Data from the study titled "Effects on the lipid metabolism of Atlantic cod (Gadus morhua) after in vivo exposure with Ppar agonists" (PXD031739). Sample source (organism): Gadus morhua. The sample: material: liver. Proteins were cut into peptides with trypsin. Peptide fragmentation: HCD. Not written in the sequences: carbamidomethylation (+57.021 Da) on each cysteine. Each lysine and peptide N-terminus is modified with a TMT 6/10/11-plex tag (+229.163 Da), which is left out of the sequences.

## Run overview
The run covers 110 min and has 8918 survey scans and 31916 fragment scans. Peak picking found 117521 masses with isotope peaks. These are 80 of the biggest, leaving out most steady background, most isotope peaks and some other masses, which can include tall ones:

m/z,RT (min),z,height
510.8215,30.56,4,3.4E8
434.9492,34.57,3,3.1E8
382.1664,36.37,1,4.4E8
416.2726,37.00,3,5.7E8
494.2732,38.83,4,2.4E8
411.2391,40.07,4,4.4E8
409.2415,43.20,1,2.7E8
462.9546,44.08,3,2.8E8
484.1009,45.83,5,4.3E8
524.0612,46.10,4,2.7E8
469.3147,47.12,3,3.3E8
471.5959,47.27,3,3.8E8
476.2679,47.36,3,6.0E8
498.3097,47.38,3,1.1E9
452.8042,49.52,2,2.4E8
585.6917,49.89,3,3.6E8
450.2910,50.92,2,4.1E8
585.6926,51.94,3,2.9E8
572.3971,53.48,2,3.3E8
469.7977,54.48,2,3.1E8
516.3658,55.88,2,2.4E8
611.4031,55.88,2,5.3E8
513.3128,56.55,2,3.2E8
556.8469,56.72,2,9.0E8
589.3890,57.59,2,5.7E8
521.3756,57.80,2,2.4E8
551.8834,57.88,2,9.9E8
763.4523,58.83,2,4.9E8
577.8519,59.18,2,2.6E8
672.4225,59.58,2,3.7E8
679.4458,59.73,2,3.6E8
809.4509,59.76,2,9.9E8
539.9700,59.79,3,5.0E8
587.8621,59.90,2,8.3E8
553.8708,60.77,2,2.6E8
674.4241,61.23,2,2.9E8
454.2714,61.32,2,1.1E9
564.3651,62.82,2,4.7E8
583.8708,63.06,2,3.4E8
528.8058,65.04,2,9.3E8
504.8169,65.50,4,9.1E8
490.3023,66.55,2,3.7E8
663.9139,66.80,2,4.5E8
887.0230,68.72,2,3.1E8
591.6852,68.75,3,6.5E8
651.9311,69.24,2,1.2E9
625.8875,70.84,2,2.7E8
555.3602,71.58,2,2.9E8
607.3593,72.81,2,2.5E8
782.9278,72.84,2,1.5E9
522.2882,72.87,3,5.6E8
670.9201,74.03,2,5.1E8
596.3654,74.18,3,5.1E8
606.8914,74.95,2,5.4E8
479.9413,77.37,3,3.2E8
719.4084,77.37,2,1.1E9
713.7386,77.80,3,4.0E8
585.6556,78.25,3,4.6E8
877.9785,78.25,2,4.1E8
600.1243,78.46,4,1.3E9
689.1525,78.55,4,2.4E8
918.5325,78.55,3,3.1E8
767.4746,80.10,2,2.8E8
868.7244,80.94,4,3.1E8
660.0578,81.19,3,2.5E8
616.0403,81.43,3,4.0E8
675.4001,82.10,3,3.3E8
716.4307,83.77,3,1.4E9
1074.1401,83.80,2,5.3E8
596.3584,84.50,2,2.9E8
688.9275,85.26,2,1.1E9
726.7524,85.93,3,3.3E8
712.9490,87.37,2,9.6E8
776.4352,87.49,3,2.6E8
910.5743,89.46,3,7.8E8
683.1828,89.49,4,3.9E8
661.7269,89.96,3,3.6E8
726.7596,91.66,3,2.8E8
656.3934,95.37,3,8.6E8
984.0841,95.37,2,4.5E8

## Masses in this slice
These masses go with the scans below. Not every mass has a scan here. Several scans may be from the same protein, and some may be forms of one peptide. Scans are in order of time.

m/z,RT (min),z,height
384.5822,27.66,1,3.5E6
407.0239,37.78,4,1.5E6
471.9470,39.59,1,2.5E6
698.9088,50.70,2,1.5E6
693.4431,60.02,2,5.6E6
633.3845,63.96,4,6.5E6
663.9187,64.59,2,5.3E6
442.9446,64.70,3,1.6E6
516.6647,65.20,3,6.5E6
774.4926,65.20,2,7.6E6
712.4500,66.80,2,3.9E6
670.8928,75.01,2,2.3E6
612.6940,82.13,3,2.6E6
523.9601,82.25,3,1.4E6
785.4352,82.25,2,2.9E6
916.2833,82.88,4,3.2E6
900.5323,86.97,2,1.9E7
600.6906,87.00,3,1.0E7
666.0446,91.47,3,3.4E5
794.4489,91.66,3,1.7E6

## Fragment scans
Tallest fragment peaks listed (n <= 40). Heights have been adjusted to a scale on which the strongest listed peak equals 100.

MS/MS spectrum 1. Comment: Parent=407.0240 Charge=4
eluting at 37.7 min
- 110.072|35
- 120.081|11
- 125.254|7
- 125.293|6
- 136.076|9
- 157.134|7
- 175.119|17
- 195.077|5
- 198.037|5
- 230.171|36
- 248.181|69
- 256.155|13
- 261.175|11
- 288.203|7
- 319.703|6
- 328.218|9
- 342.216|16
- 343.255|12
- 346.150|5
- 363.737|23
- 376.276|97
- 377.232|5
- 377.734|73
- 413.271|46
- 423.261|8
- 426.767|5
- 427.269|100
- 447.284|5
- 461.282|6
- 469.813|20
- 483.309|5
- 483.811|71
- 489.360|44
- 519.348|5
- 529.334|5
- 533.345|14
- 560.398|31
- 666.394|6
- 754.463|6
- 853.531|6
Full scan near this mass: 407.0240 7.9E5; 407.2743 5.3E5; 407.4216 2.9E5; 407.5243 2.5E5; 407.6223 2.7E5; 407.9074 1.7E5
Shortlist: no peptide assigned

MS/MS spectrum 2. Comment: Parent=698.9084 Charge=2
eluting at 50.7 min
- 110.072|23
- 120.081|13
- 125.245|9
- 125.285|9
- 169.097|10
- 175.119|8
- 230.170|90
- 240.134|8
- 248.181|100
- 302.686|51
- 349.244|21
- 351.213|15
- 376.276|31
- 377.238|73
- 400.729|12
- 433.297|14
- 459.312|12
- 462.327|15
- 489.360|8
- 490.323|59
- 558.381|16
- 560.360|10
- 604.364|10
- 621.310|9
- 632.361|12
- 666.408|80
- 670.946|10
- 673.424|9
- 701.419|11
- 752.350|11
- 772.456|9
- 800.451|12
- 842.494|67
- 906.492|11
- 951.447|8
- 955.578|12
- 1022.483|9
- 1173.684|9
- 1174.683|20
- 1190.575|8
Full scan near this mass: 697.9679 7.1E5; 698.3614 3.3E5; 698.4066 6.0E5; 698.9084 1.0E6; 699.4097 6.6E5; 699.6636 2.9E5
Shortlist: {"FLPNATM[Oxidation]K via the M+1 peak": "very high, 99%"}
From: Cytochrome P450 1A (CYP1A2, A0A8C4YTC7)
Assignments:
- 110.072|23 <unassigned>
- 120.081|13 <imm. F>
- 125.245|9 <unassigned>
- 125.285|9 <unassigned>
- 169.097|10 <unassigned>
- 175.119|8 <unassigned>
- 230.170|90 <intact tag>
- 240.134|8 <unassigned>
- 248.181|100 <unassigned>
- 302.686|51 <unassigned>
- 349.244|21 <a1+>
- 351.213|15 <unassigned>
- 376.276|31 <y1+>
- 377.238|73 <b1+>
- 400.729|12 <unassigned>
- 433.297|14 <unassigned>
- 459.312|12 <y2-CH4SO+>
- 462.327|15 <a2+>
- 489.360|8 <unassigned>
- 490.323|59 <b2+>
- 558.381|16 <unassigned>
- 560.360|10 <y3-CH4SO+>
- 604.364|10 <unassigned>
- 621.310|9 <unassigned>
- 632.361|12 <unassigned>
- 666.408|80 <precursor-CH4SO++>
- 670.946|10 <unassigned>
- 673.424|9 <a4+>
- 701.419|11 <b4+>
- 752.350|11 <unassigned>
- 772.456|9 <b5+>
- 800.451|12 <unassigned>
- 842.494|67 <y6-CH4SO+>
- 906.492|11 <y6+>
- 951.447|8 <unassigned>
- 955.578|12 <y7-CH4SO+>
- 1022.483|9 <unassigned>
- 1173.684|9 <unassigned>
- 1174.683|20 <unassigned>
- 1190.575|8 <unassigned>

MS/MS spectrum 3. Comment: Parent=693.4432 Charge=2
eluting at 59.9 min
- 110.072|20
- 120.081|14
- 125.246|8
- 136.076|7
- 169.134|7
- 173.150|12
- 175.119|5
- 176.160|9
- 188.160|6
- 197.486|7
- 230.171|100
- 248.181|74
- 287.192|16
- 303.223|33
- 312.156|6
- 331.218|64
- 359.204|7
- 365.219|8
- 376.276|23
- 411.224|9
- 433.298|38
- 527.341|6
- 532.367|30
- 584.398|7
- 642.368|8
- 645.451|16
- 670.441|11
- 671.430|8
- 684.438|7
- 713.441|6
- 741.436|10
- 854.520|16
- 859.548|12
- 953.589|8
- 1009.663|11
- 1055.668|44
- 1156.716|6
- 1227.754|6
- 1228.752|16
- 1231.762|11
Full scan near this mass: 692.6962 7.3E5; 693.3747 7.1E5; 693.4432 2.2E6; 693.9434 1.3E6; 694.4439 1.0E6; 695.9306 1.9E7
Shortlist: {"FQHVIRK": "low, 55%"}
From: CI072 protein (c9orf72, A0A8C5F5T7), if the peptide is right
Assignments:
- 110.072|20 <imm. H>
- 120.081|14 <imm. F>
- 125.246|8 <unassigned>
- 136.076|7 <unassigned>
- 169.134|7 <unassigned>
- 173.150|12 <unassigned>
- 175.119|5 <unassigned>
- 176.160|9 <unassigned>
- 188.160|6 <unassigned>
- 197.486|7 <unassigned>
- 230.171|100 <unassigned>
- 248.181|74 <unassigned>
- 287.192|16 <unassigned>
- 303.223|33 <unassigned>
- 312.156|6 <unassigned>
- 331.218|64 <unassigned>
- 359.204|7 <unassigned>
- 365.219|8 <unassigned>
- 376.276|23 <y1+>
- 411.224|9 <unassigned>
- 433.298|38 <unassigned>
- 527.341|6 <unassigned>
- 532.367|30 <y2+>
- 584.398|7 <unassigned>
- 642.368|8 <b3+>
- 645.451|16 <y3+>
- 670.441|11 <unassigned>
- 671.430|8 <unassigned>
- 684.438|7 <precursor-H2O++>
- 713.441|6 <a4+>
- 741.436|10 <b4+>
- 854.520|16 <b5+>
- 859.548|12 <unassigned>
- 953.589|8 <unassigned>
- 1009.663|11 <y6+>
- 1055.668|44 <unassigned>
- 1156.716|6 <unassigned>
- 1227.754|6 <unassigned>
- 1228.752|16 <unassigned>
- 1231.762|11 <unassigned>

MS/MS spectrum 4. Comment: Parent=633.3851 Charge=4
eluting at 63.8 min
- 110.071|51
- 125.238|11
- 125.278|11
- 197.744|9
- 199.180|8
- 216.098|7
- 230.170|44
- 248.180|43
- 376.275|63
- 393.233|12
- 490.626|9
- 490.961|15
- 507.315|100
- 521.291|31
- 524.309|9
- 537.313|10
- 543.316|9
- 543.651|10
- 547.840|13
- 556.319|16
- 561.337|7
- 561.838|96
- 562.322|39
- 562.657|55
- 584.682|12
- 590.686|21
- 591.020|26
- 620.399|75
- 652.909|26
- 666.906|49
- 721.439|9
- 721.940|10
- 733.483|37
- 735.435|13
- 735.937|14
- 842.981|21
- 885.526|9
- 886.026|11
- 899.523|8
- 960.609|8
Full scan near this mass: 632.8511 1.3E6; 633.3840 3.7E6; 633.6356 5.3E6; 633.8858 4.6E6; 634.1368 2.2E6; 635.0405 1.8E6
Shortlist: {"YQPFKPLHTGGIIIMK": "very high, 99%"}
From: 26S proteasome non-ATPase regulatory subunit 1 (A0A8C5BP47)
Assignments:
- 110.071|51 <imm. H>
- 125.238|11 <unassigned>
- 125.278|11 <unassigned>
- 197.744|9 <unassigned>
- 199.180|8 <unassigned>
- 216.098|7 <internal TGG>
- 230.170|44 <intact tag>
- 248.180|43 <unassigned>
- 376.275|63 <y1+>
- 393.233|12 <b1+>
- 490.626|9 <b8+++>
- 490.961|15 <b8+++ isotope>
- 507.315|100 <y2+>
- 521.291|31 <b2+>
- 524.309|9 <b9+++>
- 537.313|10 <unassigned>
- 543.316|9 <b10+++>
- 543.651|10 <b10+++ isotope>
- 547.840|13 <unassigned>
- 556.319|16 <unassigned>
- 561.337|7 <unassigned>
- 561.838|96 <b5++>
- 562.322|39 <b11+++>
- 562.657|55 <b11+++ isotope>
- 584.682|12 <unassigned>
- 590.686|21 <unassigned>
- 591.020|26 <unassigned>
- 620.399|75 <y3+>
- 652.909|26 <unassigned>
- 666.906|49 <b7++>
- 721.439|9 <unassigned>
- 721.940|10 <unassigned>
- 733.483|37 <y4+>
- 735.435|13 <b8++>
- 735.937|14 <b8++ isotope>
- 842.981|21 <b11++>
- 885.526|9 <unassigned>
- 886.026|11 <unassigned>
- 899.523|8 <b12++>
- 960.609|8 <y7+>

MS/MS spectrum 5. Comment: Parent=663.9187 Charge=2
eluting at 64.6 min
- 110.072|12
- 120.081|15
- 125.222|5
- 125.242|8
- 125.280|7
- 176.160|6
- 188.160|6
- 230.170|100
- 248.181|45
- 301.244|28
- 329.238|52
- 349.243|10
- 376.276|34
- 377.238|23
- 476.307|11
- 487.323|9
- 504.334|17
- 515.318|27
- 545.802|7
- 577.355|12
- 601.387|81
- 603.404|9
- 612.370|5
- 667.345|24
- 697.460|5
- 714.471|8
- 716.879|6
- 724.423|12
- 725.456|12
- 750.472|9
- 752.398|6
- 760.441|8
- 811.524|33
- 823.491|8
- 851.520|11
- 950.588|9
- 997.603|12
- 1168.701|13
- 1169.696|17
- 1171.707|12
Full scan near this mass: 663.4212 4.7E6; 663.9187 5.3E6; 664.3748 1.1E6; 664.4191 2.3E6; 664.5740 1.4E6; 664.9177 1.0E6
Shortlist: {"FVTFVQK": "high, 90%"}
From: Cytochrome P450 1A (CYP1A2, A0A8C4YTC7)
Assignments:
- 110.072|12 <unassigned>
- 120.081|15 <imm. F>
- 125.222|5 <unassigned>
- 125.242|8 <unassigned>
- 125.280|7 <unassigned>
- 176.160|6 <unassigned>
- 188.160|6 <unassigned>
- 230.170|100 <intact tag>
- 248.181|45 <unassigned>
- 301.244|28 <unassigned>
- 329.238|52 <unassigned>
- 349.243|10 <a1+>
- 376.276|34 <y1+>
- 377.238|23 <b1+>
- 476.307|11 <b2+>
- 487.323|9 <unassigned>
- 504.334|17 <y2+>
- 515.318|27 <unassigned>
- 545.802|7 <unassigned>
- 577.355|12 <b3+>
- 601.387|81 <unassigned>
- 603.404|9 <y3+>
- 612.370|5 <unassigned>
- 667.345|24 <unassigned>
- 697.460|5 <unassigned>
- 714.471|8 <unassigned>
- 716.879|6 <unassigned>
- 724.423|12 <b4+>
- 725.456|12 <unassigned>
- 750.472|9 <y4+>
- 752.398|6 <unassigned>
- 760.441|8 <unassigned>
- 811.524|33 <unassigned>
- 823.491|8 <b5+>
- 851.520|11 <y5+>
- 950.588|9 <y6+>
- 997.603|12 <unassigned>
- 1168.701|13 <unassigned>
- 1169.696|17 <unassigned>
- 1171.707|12 <unassigned>

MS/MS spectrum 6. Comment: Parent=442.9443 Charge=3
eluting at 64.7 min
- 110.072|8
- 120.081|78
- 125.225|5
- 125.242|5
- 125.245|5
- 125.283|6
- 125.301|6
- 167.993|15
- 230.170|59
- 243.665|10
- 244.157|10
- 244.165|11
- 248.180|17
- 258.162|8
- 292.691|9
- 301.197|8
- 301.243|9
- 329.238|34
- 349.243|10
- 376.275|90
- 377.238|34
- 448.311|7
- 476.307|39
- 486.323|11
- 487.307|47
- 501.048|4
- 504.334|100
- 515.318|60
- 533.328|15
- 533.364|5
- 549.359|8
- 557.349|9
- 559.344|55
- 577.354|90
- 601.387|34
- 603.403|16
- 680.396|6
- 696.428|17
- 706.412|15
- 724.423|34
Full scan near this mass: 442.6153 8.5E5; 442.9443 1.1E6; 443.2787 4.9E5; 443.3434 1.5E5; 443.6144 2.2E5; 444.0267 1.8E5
Same neutral mass as scan 5, in a different charge state and at about the same time. Recurring here: that scan's b1+, b2+, b3+, b4+, y1+, y2+ and y3+.
Shortlist: {"FVTFVQK": "high, 95%"}
From: Cytochrome P450 1A (CYP1A2, A0A8C4YTC7)
Assignments:
- 110.072|8 <unassigned>
- 120.081|78 <imm. F>
- 125.225|5 <unassigned>
- 125.242|5 <unassigned>
- 125.245|5 <unassigned>
- 125.283|6 <unassigned>
- 125.301|6 <unassigned>
- 167.993|15 <unassigned>
- 230.170|59 <intact tag>
- 243.665|10 <unassigned>
- 244.157|10 <y2-NH3++>
- 244.165|11 <unassigned>
- 248.180|17 <unassigned>
- 258.162|8 <unassigned>
- 292.691|9 <unassigned>
- 301.197|8 <unassigned>
- 301.243|9 <unassigned>
- 329.238|34 <unassigned>
- 349.243|10 <a1+>
- 376.275|90 <y1+>
- 377.238|34 <b1+>
- 448.311|7 <a2+>
- 476.307|39 <b2+>
- 486.323|11 <y2-H2O+>
- 487.307|47 <y2-NH3+>
- 501.048|4 <unassigned>
- 504.334|100 <y2+>
- 515.318|60 <unassigned>
- 533.328|15 <unassigned>
- 533.364|5 <unassigned>
- 549.359|8 <a3+>
- 557.349|9 <unassigned>
- 559.344|55 <b3-H2O+>
- 577.354|90 <b3+>
- 601.387|34 <unassigned>
- 603.403|16 <y3+>
- 680.396|6 <unassigned>
- 696.428|17 <a4+>
- 706.412|15 <b4-H2O+>
- 724.423|34 <b4+>

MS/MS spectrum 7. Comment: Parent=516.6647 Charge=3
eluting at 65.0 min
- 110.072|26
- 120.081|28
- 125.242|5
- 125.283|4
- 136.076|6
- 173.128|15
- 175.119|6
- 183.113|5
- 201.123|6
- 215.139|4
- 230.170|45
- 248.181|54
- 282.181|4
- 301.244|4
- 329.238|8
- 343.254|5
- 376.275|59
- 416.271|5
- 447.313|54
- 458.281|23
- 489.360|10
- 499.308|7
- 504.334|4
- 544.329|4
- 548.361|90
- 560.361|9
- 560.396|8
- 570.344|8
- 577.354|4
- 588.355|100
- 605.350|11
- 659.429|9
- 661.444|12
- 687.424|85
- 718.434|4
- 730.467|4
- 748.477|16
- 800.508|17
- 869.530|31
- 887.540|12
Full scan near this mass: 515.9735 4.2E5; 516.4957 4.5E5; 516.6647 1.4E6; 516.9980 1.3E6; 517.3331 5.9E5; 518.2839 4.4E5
Shortlist: {"VSTAVLSITAK": "very high, 99%"}
From: 26S proteasome non-ATPase regulatory subunit 1 (A0A8C5BP47)
Assignments:
- 110.072|26 <unassigned>
- 120.081|28 <unassigned>
- 125.242|5 <unassigned>
- 125.283|4 <unassigned>
- 136.076|6 <unassigned>
- 173.128|15 <internal LS-CO>
- 175.119|6 <unassigned>
- 183.113|5 <internal LS-H2O>
- 201.123|6 <internal LS>
- 215.139|4 <internal IT>
- 230.170|45 <intact tag>
- 248.181|54 <unassigned>
- 282.181|4 <unassigned>
- 301.244|4 <a1+>
- 329.238|8 <b1+>
- 343.254|5 <unassigned>
- 376.275|59 <y1+>
- 416.271|5 <b2+>
- 447.313|54 <y2+>
- 458.281|23 <unassigned>
- 489.360|10 <unassigned>
- 499.308|7 <b3-H2O+>
- 504.334|4 <unassigned>
- 544.329|4 <unassigned>
- 548.361|90 <y3+>
- 560.361|9 <a4+>
- 560.396|8 <unassigned>
- 570.344|8 <b4-H2O+>
- 577.354|4 <unassigned>
- 588.355|100 <b4+>
- 605.350|11 <unassigned>
- 659.429|9 <a5+>
- 661.444|12 <y4+>
- 687.424|85 <b5+>
- 718.434|4 <unassigned>
- 730.467|4 <y5-H2O+>
- 748.477|16 <y5+>
- 800.508|17 <b6+>
- 869.530|31 <b7-H2O+>
- 887.540|12 <b7+>

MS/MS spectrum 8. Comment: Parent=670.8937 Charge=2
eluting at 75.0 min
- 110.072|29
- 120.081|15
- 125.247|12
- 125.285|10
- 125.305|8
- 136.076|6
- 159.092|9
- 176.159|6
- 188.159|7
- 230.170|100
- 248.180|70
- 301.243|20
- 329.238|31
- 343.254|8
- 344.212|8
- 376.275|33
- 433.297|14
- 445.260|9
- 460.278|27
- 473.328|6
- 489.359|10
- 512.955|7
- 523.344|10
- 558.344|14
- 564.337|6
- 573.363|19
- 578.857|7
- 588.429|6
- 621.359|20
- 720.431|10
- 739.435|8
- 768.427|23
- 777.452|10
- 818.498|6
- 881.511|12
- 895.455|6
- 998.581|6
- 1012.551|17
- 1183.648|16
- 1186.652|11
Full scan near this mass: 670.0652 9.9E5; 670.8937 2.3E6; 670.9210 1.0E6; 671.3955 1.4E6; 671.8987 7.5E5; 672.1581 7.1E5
Shortlist: {"VMLFGMGK": "very high, 99%"}
From: Cytochrome P450 1A (CYP1A2, A0A8C4YTC7)
Assignments:
- 110.072|29 <unassigned>
- 120.081|15 <imm. F>
- 125.247|12 <unassigned>
- 125.285|10 <unassigned>
- 125.305|8 <unassigned>
- 136.076|6 <unassigned>
- 159.092|9 <unassigned>
- 176.159|6 <unassigned>
- 188.159|7 <unassigned>
- 230.170|100 <intact tag>
- 248.180|70 <unassigned>
- 301.243|20 <a1+>
- 329.238|31 <b1+>
- 343.254|8 <unassigned>
- 344.212|8 <unassigned>
- 376.275|33 <y1+>
- 433.297|14 <y2+>
- 445.260|9 <unassigned>
- 460.278|27 <b2+>
- 473.328|6 <unassigned>
- 489.359|10 <unassigned>
- 512.955|7 <unassigned>
- 523.344|10 <unassigned>
- 558.344|14 <unassigned>
- 564.337|6 <y3+>
- 573.363|19 <b3+>
- 578.857|7 <unassigned>
- 588.429|6 <unassigned>
- 621.359|20 <y4+>
- 720.431|10 <b4+>
- 739.435|8 <unassigned>
- 768.427|23 <y5+>
- 777.452|10 <b5+>
- 818.498|6 <unassigned>
- 881.511|12 <y6+>
- 895.455|6 <unassigned>
- 998.581|6 <unassigned>
- 1012.551|17 <y7+>
- 1183.648|16 <unassigned>
- 1186.652|11 <unassigned>

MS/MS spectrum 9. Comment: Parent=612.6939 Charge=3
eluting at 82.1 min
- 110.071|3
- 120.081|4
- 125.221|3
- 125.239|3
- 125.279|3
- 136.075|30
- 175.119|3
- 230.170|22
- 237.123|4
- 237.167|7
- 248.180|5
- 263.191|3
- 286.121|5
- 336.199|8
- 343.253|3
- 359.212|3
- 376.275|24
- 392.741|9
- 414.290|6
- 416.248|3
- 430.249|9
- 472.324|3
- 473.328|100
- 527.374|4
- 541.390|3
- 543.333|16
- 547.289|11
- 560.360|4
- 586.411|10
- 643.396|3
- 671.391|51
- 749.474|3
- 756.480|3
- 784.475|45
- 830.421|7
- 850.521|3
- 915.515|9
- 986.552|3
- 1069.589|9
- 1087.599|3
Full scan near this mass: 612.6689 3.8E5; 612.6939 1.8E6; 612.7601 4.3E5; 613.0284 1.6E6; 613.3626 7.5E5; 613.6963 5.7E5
Shortlist: {"EALQLMATYLPK": "very high, 99%"}
From: 26S proteasome non-ATPase regulatory subunit 1 (A0A8C5BP47)
Assignments:
- 110.071|3 <unassigned>
- 120.081|4 <unassigned>
- 125.221|3 <unassigned>
- 125.239|3 <unassigned>
- 125.279|3 <unassigned>
- 136.075|30 <imm. Y>
- 175.119|3 <unassigned>
- 230.170|22 <intact tag>
- 237.123|4 <unassigned>
- 237.167|7 <y2++>
- 248.180|5 <unassigned>
- 263.191|3 <unassigned>
- 286.121|5 <unassigned>
- 336.199|8 <unassigned>
- 343.253|3 <unassigned>
- 359.212|3 <b1+>
- 376.275|24 <y1+>
- 392.741|9 <unassigned>
- 414.290|6 <unassigned>
- 416.248|3 <unassigned>
- 430.249|9 <b2+>
- 472.324|3 <unassigned>
- 473.328|100 <y2+>
- 527.374|4 <unassigned>
- 541.390|3 <unassigned>
- 543.333|16 <b3+>
- 547.289|11 <unassigned>
- 560.360|4 <unassigned>
- 586.411|10 <y3+>
- 643.396|3 <a4+>
- 671.391|51 <b4+>
- 749.474|3 <y4+>
- 756.480|3 <a5+>
- 784.475|45 <b5+>
- 830.421|7 <unassigned>
- 850.521|3 <y5+>
- 915.515|9 <b6+>
- 986.552|3 <b7+>
- 1069.589|9 <b8-H2O+>
- 1087.599|3 <b8+>

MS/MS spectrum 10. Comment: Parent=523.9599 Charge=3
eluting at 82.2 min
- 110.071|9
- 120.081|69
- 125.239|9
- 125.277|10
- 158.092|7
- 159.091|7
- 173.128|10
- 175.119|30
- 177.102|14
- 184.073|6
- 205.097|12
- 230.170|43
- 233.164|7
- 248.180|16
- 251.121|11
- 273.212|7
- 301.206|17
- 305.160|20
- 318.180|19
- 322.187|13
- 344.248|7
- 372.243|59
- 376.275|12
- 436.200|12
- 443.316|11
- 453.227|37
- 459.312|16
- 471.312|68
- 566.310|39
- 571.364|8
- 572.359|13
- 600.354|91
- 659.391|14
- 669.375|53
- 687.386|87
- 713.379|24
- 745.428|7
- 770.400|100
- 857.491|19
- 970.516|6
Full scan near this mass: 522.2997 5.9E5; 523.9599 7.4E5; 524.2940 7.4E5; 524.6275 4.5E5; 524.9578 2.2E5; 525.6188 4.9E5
Shortlist: {"AAVESIGFIMFR": "very high, 99%"}
From: 26S proteasome non-ATPase regulatory subunit 1 (A0A8C5BP47)
Assignments:
- 110.071|9 <unassigned>
- 120.081|69 <imm. F>
- 125.239|9 <unassigned>
- 125.277|10 <unassigned>
- 158.092|7 <y1-NH3+>
- 159.091|7 <unassigned>
- 173.128|10 <unassigned>
- 175.119|30 <y1+>
- 177.102|14 <internal GF-CO>
- 184.073|6 <unassigned>
- 205.097|12 <internal GF>
- 230.170|43 <intact tag>
- 233.164|7 <unassigned>
- 248.180|16 <unassigned>
- 251.121|11 <unassigned>
- 273.212|7 <a1+>
- 301.206|17 <b1+>
- 305.160|20 <y2-NH3+>
- 318.180|19 <internal IGF>
- 322.187|13 <y2+>
- 344.248|7 <a2+>
- 372.243|59 <b2+>
- 376.275|12 <unassigned>
- 436.200|12 <y3-NH3+>
- 443.316|11 <a3+>
- 453.227|37 <y3+>
- 459.312|16 <unassigned>
- 471.312|68 <b3+>
- 566.310|39 <y4+>
- 571.364|8 <unassigned>
- 572.359|13 <a4+>
- 600.354|91 <b4+>
- 659.391|14 <a5+>
- 669.375|53 <b5-H2O+>
- 687.386|87 <b5+>
- 713.379|24 <y5+>
- 745.428|7 <unassigned>
- 770.400|100 <y6+>
- 857.491|19 <b7+>
- 970.516|6 <y8+>

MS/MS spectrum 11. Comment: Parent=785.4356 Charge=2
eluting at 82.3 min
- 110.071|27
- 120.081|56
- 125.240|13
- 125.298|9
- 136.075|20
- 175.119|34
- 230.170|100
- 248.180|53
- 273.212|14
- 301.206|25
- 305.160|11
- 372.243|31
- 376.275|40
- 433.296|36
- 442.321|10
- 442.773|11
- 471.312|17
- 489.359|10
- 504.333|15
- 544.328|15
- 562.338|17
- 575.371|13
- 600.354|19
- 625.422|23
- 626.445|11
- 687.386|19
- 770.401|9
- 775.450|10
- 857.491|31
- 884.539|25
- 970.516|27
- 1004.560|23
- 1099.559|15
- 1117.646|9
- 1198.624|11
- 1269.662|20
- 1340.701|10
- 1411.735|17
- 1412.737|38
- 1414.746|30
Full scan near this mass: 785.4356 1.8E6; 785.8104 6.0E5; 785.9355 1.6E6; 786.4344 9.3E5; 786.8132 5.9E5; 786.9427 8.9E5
Same neutral mass as scan 10, at another charge and at about the same time. Recurring here: that scan's b2+, b3+, b4+, b5+, b7+, y1+, y6+ and y8+.
Shortlist: {"AAVESIGFIMFR": "very high, 99%"}
From: 26S proteasome non-ATPase regulatory subunit 1 (A0A8C5BP47)
Assignments:
- 110.071|27 <unassigned>
- 120.081|56 <imm. F>
- 125.240|13 <unassigned>
- 125.298|9 <unassigned>
- 136.075|20 <unassigned>
- 175.119|34 <y1+>
- 230.170|100 <intact tag>
- 248.180|53 <unassigned>
- 273.212|14 <a1+>
- 301.206|25 <b1+>
- 305.160|11 <y2-NH3+>
- 372.243|31 <b2+>
- 376.275|40 <unassigned>
- 433.296|36 <unassigned>
- 442.321|10 <unassigned>
- 442.773|11 <unassigned>
- 471.312|17 <b3+>
- 489.359|10 <unassigned>
- 504.333|15 <unassigned>
- 544.328|15 <unassigned>
- 562.338|17 <unassigned>
- 575.371|13 <unassigned>
- 600.354|19 <b4+>
- 625.422|23 <unassigned>
- 626.445|11 <unassigned>
- 687.386|19 <b5+>
- 770.401|9 <y6+>
- 775.450|10 <unassigned>
- 857.491|31 <b7+>
- 884.539|25 <unassigned>
- 970.516|27 <y8+>
- 1004.560|23 <b8+>
- 1099.559|15 <y9+>
- 1117.646|9 <b9+>
- 1198.624|11 <y10+>
- 1269.662|20 <y11+>
- 1340.701|10 <unassigned>
- 1411.735|17 <unassigned>
- 1412.737|38 <unassigned>
- 1414.746|30 <unassigned>

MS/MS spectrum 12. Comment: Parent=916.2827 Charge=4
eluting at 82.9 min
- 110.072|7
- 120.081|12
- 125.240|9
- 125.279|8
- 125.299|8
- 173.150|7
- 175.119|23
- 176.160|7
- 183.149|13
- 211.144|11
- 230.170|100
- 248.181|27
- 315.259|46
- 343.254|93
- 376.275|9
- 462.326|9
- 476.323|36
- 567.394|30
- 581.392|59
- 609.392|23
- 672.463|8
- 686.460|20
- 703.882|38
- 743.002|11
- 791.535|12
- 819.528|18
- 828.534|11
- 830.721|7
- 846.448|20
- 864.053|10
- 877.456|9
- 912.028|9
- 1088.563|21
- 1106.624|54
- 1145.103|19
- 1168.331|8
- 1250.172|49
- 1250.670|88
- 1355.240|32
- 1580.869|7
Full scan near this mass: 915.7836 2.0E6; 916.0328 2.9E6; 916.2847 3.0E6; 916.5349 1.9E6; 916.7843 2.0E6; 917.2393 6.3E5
Shortlist: {"LPGPKPLPIIGNALELGDRPYLSLTAMAQR via the M+2 peak": "high, 90%"}
From: Cytochrome P450 1A (CYP1A2, A0A8C4YTC7)
Assignments:
- 110.072|7 <unassigned>
- 120.081|12 <unassigned>
- 125.240|9 <unassigned>
- 125.279|8 <unassigned>
- 125.299|8 <unassigned>
- 173.150|7 <unassigned>
- 175.119|23 <y1+>
- 176.160|7 <unassigned>
- 183.149|13 <internal PL-CO>
- 211.144|11 <internal PL>
- 230.170|100 <intact tag>
- 248.181|27 <unassigned>
- 315.259|46 <a1+>
- 343.254|93 <b1+>
- 376.275|9 <unassigned>
- 462.326|9 <unassigned>
- 476.323|36 <b5++>
- 567.394|30 <unassigned>
- 581.392|59 <b7++>
- 609.392|23 <internal PGPK>
- 672.463|8 <unassigned>
- 686.460|20 <b9++>
- 703.882|38 <y12++>
- 743.002|11 <b10++>
- 791.535|12 <unassigned>
- 819.528|18 <b12-H2O++>
- 828.534|11 <b12++>
- 830.721|7 <unassigned>
- 846.448|20 <y15++>
- 864.053|10 <b13++>
- 877.456|9 <y8+>
- 912.028|9 <unassigned>
- 1088.563|21 <y20++>
- 1106.624|54 <y29+++>
- 1145.103|19 <y21++>
- 1168.331|8 <unassigned>
- 1250.172|49 <y23++>
- 1250.670|88 <y23++ isotope>
- 1355.240|32 <y25++>
- 1580.869|7 <unassigned>

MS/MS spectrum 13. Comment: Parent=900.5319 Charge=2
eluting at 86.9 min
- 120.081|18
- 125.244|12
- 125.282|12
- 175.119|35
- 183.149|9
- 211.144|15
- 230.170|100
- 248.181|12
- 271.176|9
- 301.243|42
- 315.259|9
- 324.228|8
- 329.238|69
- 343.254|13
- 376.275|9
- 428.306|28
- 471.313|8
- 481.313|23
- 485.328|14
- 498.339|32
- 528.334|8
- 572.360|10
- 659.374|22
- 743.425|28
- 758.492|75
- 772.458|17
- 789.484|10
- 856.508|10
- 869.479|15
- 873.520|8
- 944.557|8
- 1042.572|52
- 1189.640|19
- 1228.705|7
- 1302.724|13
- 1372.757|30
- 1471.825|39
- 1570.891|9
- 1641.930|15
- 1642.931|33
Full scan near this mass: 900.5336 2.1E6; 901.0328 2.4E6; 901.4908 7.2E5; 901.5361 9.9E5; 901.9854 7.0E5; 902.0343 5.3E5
Shortlist: {"VVGSGNLADFIPLLR": "very high, 99%"}
From: Cytochrome P450 1A (CYP1A2, A0A8C4YTC7)
Assignments:
- 120.081|18 <imm. F>
- 125.244|12 <unassigned>
- 125.282|12 <unassigned>
- 175.119|35 <y1+>
- 183.149|9 <internal IP-CO>
- 211.144|15 <internal IP>
- 230.170|100 <intact tag>
- 248.181|12 <unassigned>
- 271.176|9 <y2-NH3+>
- 301.243|42 <a1+>
- 315.259|9 <unassigned>
- 324.228|8 <internal IPL>
- 329.238|69 <b1+>
- 343.254|13 <unassigned>
- 376.275|9 <unassigned>
- 428.306|28 <b2+>
- 471.313|8 <unassigned>
- 481.313|23 <y4-NH3+>
- 485.328|14 <b3+>
- 498.339|32 <y4+>
- 528.334|8 <unassigned>
- 572.360|10 <b4+>
- 659.374|22 <unassigned>
- 743.425|28 <b6+>
- 758.492|75 <y6+>
- 772.458|17 <unassigned>
- 789.484|10 <unassigned>
- 856.508|10 <b7+>
- 869.479|15 <unassigned>
- 873.520|8 <y7+>
- 944.557|8 <y8+>
- 1042.572|52 <b9+>
- 1189.640|19 <b10+>
- 1228.705|7 <y11+>
- 1302.724|13 <b11+>
- 1372.757|30 <y13+>
- 1471.825|39 <y14+>
- 1570.891|9 <unassigned>
- 1641.930|15 <unassigned>
- 1642.931|33 <unassigned>

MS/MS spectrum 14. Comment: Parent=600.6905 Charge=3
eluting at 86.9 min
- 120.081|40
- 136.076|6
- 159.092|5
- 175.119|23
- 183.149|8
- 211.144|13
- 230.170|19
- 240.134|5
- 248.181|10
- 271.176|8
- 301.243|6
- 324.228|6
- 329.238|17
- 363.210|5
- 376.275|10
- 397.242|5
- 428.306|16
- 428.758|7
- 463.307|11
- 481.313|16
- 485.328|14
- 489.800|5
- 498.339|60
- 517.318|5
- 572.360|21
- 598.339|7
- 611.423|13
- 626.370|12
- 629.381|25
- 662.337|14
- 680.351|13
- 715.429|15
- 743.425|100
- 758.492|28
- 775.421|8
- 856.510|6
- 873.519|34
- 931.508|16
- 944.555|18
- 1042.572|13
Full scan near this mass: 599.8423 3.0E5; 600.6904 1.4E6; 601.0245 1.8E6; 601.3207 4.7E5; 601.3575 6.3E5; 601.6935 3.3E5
Same neutral mass as scan 13, in a different charge state and at about the same time. Recurring here: that scan's b6+, b7+, b9+, y1+, y4+, y6+, y7+ and y8+.
Shortlist: {"VVGSGNLADFIPLLR": "very high, 99%"}
From: Cytochrome P450 1A (CYP1A2, A0A8C4YTC7)
Assignments:
- 120.081|40 <imm. F>
- 136.076|6 <unassigned>
- 159.092|5 <unassigned>
- 175.119|23 <y1+>
- 183.149|8 <internal IP-CO>
- 211.144|13 <internal IP>
- 230.170|19 <intact tag>
- 240.134|5 <unassigned>
- 248.181|10 <unassigned>
- 271.176|8 <y2-NH3+>
- 301.243|6 <a1+>
- 324.228|6 <internal IPL>
- 329.238|17 <b1+>
- 363.210|5 <unassigned>
- 376.275|10 <unassigned>
- 397.242|5 <unassigned>
- 428.306|16 <b2+>
- 428.758|7 <unassigned>
- 463.307|11 <unassigned>
- 481.313|16 <y4-NH3+>
- 485.328|14 <b3+>
- 489.800|5 <unassigned>
- 498.339|60 <y4+>
- 517.318|5 <unassigned>
- 572.360|21 <b4+>
- 598.339|7 <unassigned>
- 611.423|13 <y5+>
- 626.370|12 <unassigned>
- 629.381|25 <b5+>
- 662.337|14 <unassigned>
- 680.351|13 <unassigned>
- 715.429|15 <a6+>
- 743.425|100 <b6+>
- 758.492|28 <y6+>
- 775.421|8 <unassigned>
- 856.510|6 <b7+>
- 873.519|34 <y7+>
- 931.508|16 <unassigned>
- 944.555|18 <y8+>
- 1042.572|13 <b9+>

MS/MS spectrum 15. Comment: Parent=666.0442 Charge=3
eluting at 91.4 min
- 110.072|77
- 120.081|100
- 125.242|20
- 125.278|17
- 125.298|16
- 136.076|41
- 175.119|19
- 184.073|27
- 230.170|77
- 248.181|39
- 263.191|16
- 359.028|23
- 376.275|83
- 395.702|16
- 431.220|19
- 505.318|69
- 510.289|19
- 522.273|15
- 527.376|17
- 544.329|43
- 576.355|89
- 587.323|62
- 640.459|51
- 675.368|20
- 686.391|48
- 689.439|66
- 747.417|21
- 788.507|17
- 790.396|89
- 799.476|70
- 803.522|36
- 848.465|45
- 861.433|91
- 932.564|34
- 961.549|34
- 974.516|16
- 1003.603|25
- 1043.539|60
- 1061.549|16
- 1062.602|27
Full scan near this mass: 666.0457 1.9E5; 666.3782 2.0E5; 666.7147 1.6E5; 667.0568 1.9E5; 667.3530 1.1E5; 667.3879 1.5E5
Shortlist: {"SNLMDAISFVLAEK": "very high, 99%"}
From: Structural maintenance of chromosomes protein (SMC1A, A0A8C5C6D2)
Assignments:
- 110.072|77 <unassigned>
- 120.081|100 <imm. F>
- 125.242|20 <unassigned>
- 125.278|17 <unassigned>
- 125.298|16 <unassigned>
- 136.076|41 <unassigned>
- 175.119|19 <unassigned>
- 184.073|27 <unassigned>
- 230.170|77 <intact tag>
- 248.181|39 <unassigned>
- 263.191|16 <unassigned>
- 359.028|23 <unassigned>
- 376.275|83 <y1+>
- 395.702|16 <unassigned>
- 431.220|19 <unassigned>
- 505.318|69 <y2+>
- 510.289|19 <unassigned>
- 522.273|15 <unassigned>
- 527.376|17 <unassigned>
- 544.329|43 <b3+>
- 576.355|89 <y3+>
- 587.323|62 <unassigned>
- 640.459|51 <unassigned>
- 675.368|20 <b4+>
- 686.391|48 <unassigned>
- 689.439|66 <y4+>
- 747.417|21 <unassigned>
- 788.507|17 <y5+>
- 790.396|89 <b5+>
- 799.476|70 <unassigned>
- 803.522|36 <unassigned>
- 848.465|45 <unassigned>
- 861.433|91 <b6+>
- 932.564|34 <unassigned>
- 961.549|34 <unassigned>
- 974.516|16 <b7+>
- 1003.603|25 <unassigned>
- 1043.539|60 <b8-H2O+>
- 1061.549|16 <b8+>
- 1062.602|27 <unassigned>

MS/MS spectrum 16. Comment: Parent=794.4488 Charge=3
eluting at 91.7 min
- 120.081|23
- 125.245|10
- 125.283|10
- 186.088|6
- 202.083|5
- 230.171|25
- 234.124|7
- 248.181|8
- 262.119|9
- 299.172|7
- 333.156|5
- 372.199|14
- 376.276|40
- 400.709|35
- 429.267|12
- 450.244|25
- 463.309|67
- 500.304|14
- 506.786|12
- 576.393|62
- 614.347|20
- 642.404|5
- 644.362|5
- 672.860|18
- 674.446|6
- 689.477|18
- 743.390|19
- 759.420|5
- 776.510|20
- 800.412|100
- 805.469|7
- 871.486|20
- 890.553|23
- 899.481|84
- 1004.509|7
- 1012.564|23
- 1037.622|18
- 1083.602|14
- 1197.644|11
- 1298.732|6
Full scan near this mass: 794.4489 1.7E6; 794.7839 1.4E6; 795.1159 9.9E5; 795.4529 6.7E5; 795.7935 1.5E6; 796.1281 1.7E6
Shortlist: {"GAAANEGVLANFFNSLLSK": "very high, 99%"}
From: Dynein light intermediate chain (DYNC1LI2, A0A8C5CDC9)
Assignments:
- 120.081|23 <imm. F>
- 125.245|10 <unassigned>
- 125.283|10 <unassigned>
- 186.088|6 <internal AN>
- 202.083|5 <internal NS>
- 230.171|25 <intact tag>
- 234.124|7 <internal NF-CO>
- 248.181|8 <unassigned>
- 262.119|9 <internal NF>
- 299.172|7 <internal LAN>
- 333.156|5 <internal ANF>
- 372.199|14 <unassigned>
- 376.276|40 <y1+>
- 400.709|35 <unassigned>
- 429.267|12 <b3+>
- 450.244|25 <unassigned>
- 463.309|67 <y2+>
- 500.304|14 <b4+>
- 506.786|12 <unassigned>
- 576.393|62 <y3+>
- 614.347|20 <b5+>
- 642.404|5 <unassigned>
- 644.362|5 <unassigned>
- 672.860|18 <unassigned>
- 674.446|6 <unassigned>
- 689.477|18 <y4+>
- 743.390|19 <b6+>
- 759.420|5 <unassigned>
- 776.510|20 <y5+>
- 800.412|100 <b7+>
- 805.469|7 <unassigned>
- 871.486|20 <a8+>
- 890.553|23 <y6+>
- 899.481|84 <b8+>
- 1004.509|7 <unassigned>
- 1012.564|23 <b9+>
- 1037.622|18 <y7+>
- 1083.602|14 <b10+>
- 1197.644|11 <b11+>
- 1298.732|6 <y9+>

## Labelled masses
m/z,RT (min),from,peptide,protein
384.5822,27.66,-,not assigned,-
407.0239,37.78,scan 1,not assigned,-
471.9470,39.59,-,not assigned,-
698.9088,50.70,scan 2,FLPNATM[Oxidation]K via the M+1 peak,CYP1A2
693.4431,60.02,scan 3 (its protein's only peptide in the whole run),FQHVIRK (uncertain),"c9orf72, if the peptide is right (rests on one peptide)"
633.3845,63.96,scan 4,YQPFKPLHTGGIIIMK,26S proteasome non-ATPase regulatory subunit 1 (A0A8C5BP47)
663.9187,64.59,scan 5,FVTFVQK,CYP1A2
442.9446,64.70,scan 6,FVTFVQK,CYP1A2
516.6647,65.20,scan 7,VSTAVLSITAK,26S proteasome non-ATPase regulatory subunit 1 (A0A8C5BP47)
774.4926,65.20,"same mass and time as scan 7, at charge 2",VSTAVLSITAK,26S proteasome non-ATPase regulatory subunit 1 (A0A8C5BP47)
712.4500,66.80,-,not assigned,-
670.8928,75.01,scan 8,VMLFGMGK,CYP1A2
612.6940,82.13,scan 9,EALQLMATYLPK,26S proteasome non-ATPase regulatory subunit 1 (A0A8C5BP47)
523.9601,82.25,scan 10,AAVESIGFIMFR,26S proteasome non-ATPase regulatory subunit 1 (A0A8C5BP47)
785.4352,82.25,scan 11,AAVESIGFIMFR,26S proteasome non-ATPase regulatory subunit 1 (A0A8C5BP47)
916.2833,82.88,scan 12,LPGPKPLPIIGNALELGDRPYLSLTAMAQR via the M+2 peak,CYP1A2
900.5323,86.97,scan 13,VVGSGNLADFIPLLR,CYP1A2
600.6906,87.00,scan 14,VVGSGNLADFIPLLR,CYP1A2
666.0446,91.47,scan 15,SNLMDAISFVLAEK,SMC1A
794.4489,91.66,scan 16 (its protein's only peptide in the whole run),GAAANEGVLANFFNSLLSK,DYNC1LI2 (rests on one peptide)

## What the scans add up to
- Scans 2, 5, 6, 8, 12, 13 and 14: 5 peptides of Cytochrome P450 1A (CYP1A2, A0A8C4YTC7). These scans cover residues 103-132, 290-312, 321-327 and 511-518 of its 577 residues.
- Scans 4, 7, 9, 10 and 11: 4 peptides of 26S proteasome non-ATPase regulatory subunit 1 (A0A8C5BP47). These scans cover residues 419-430, 618-629, 833-843 and 914-929 of its 968 residues.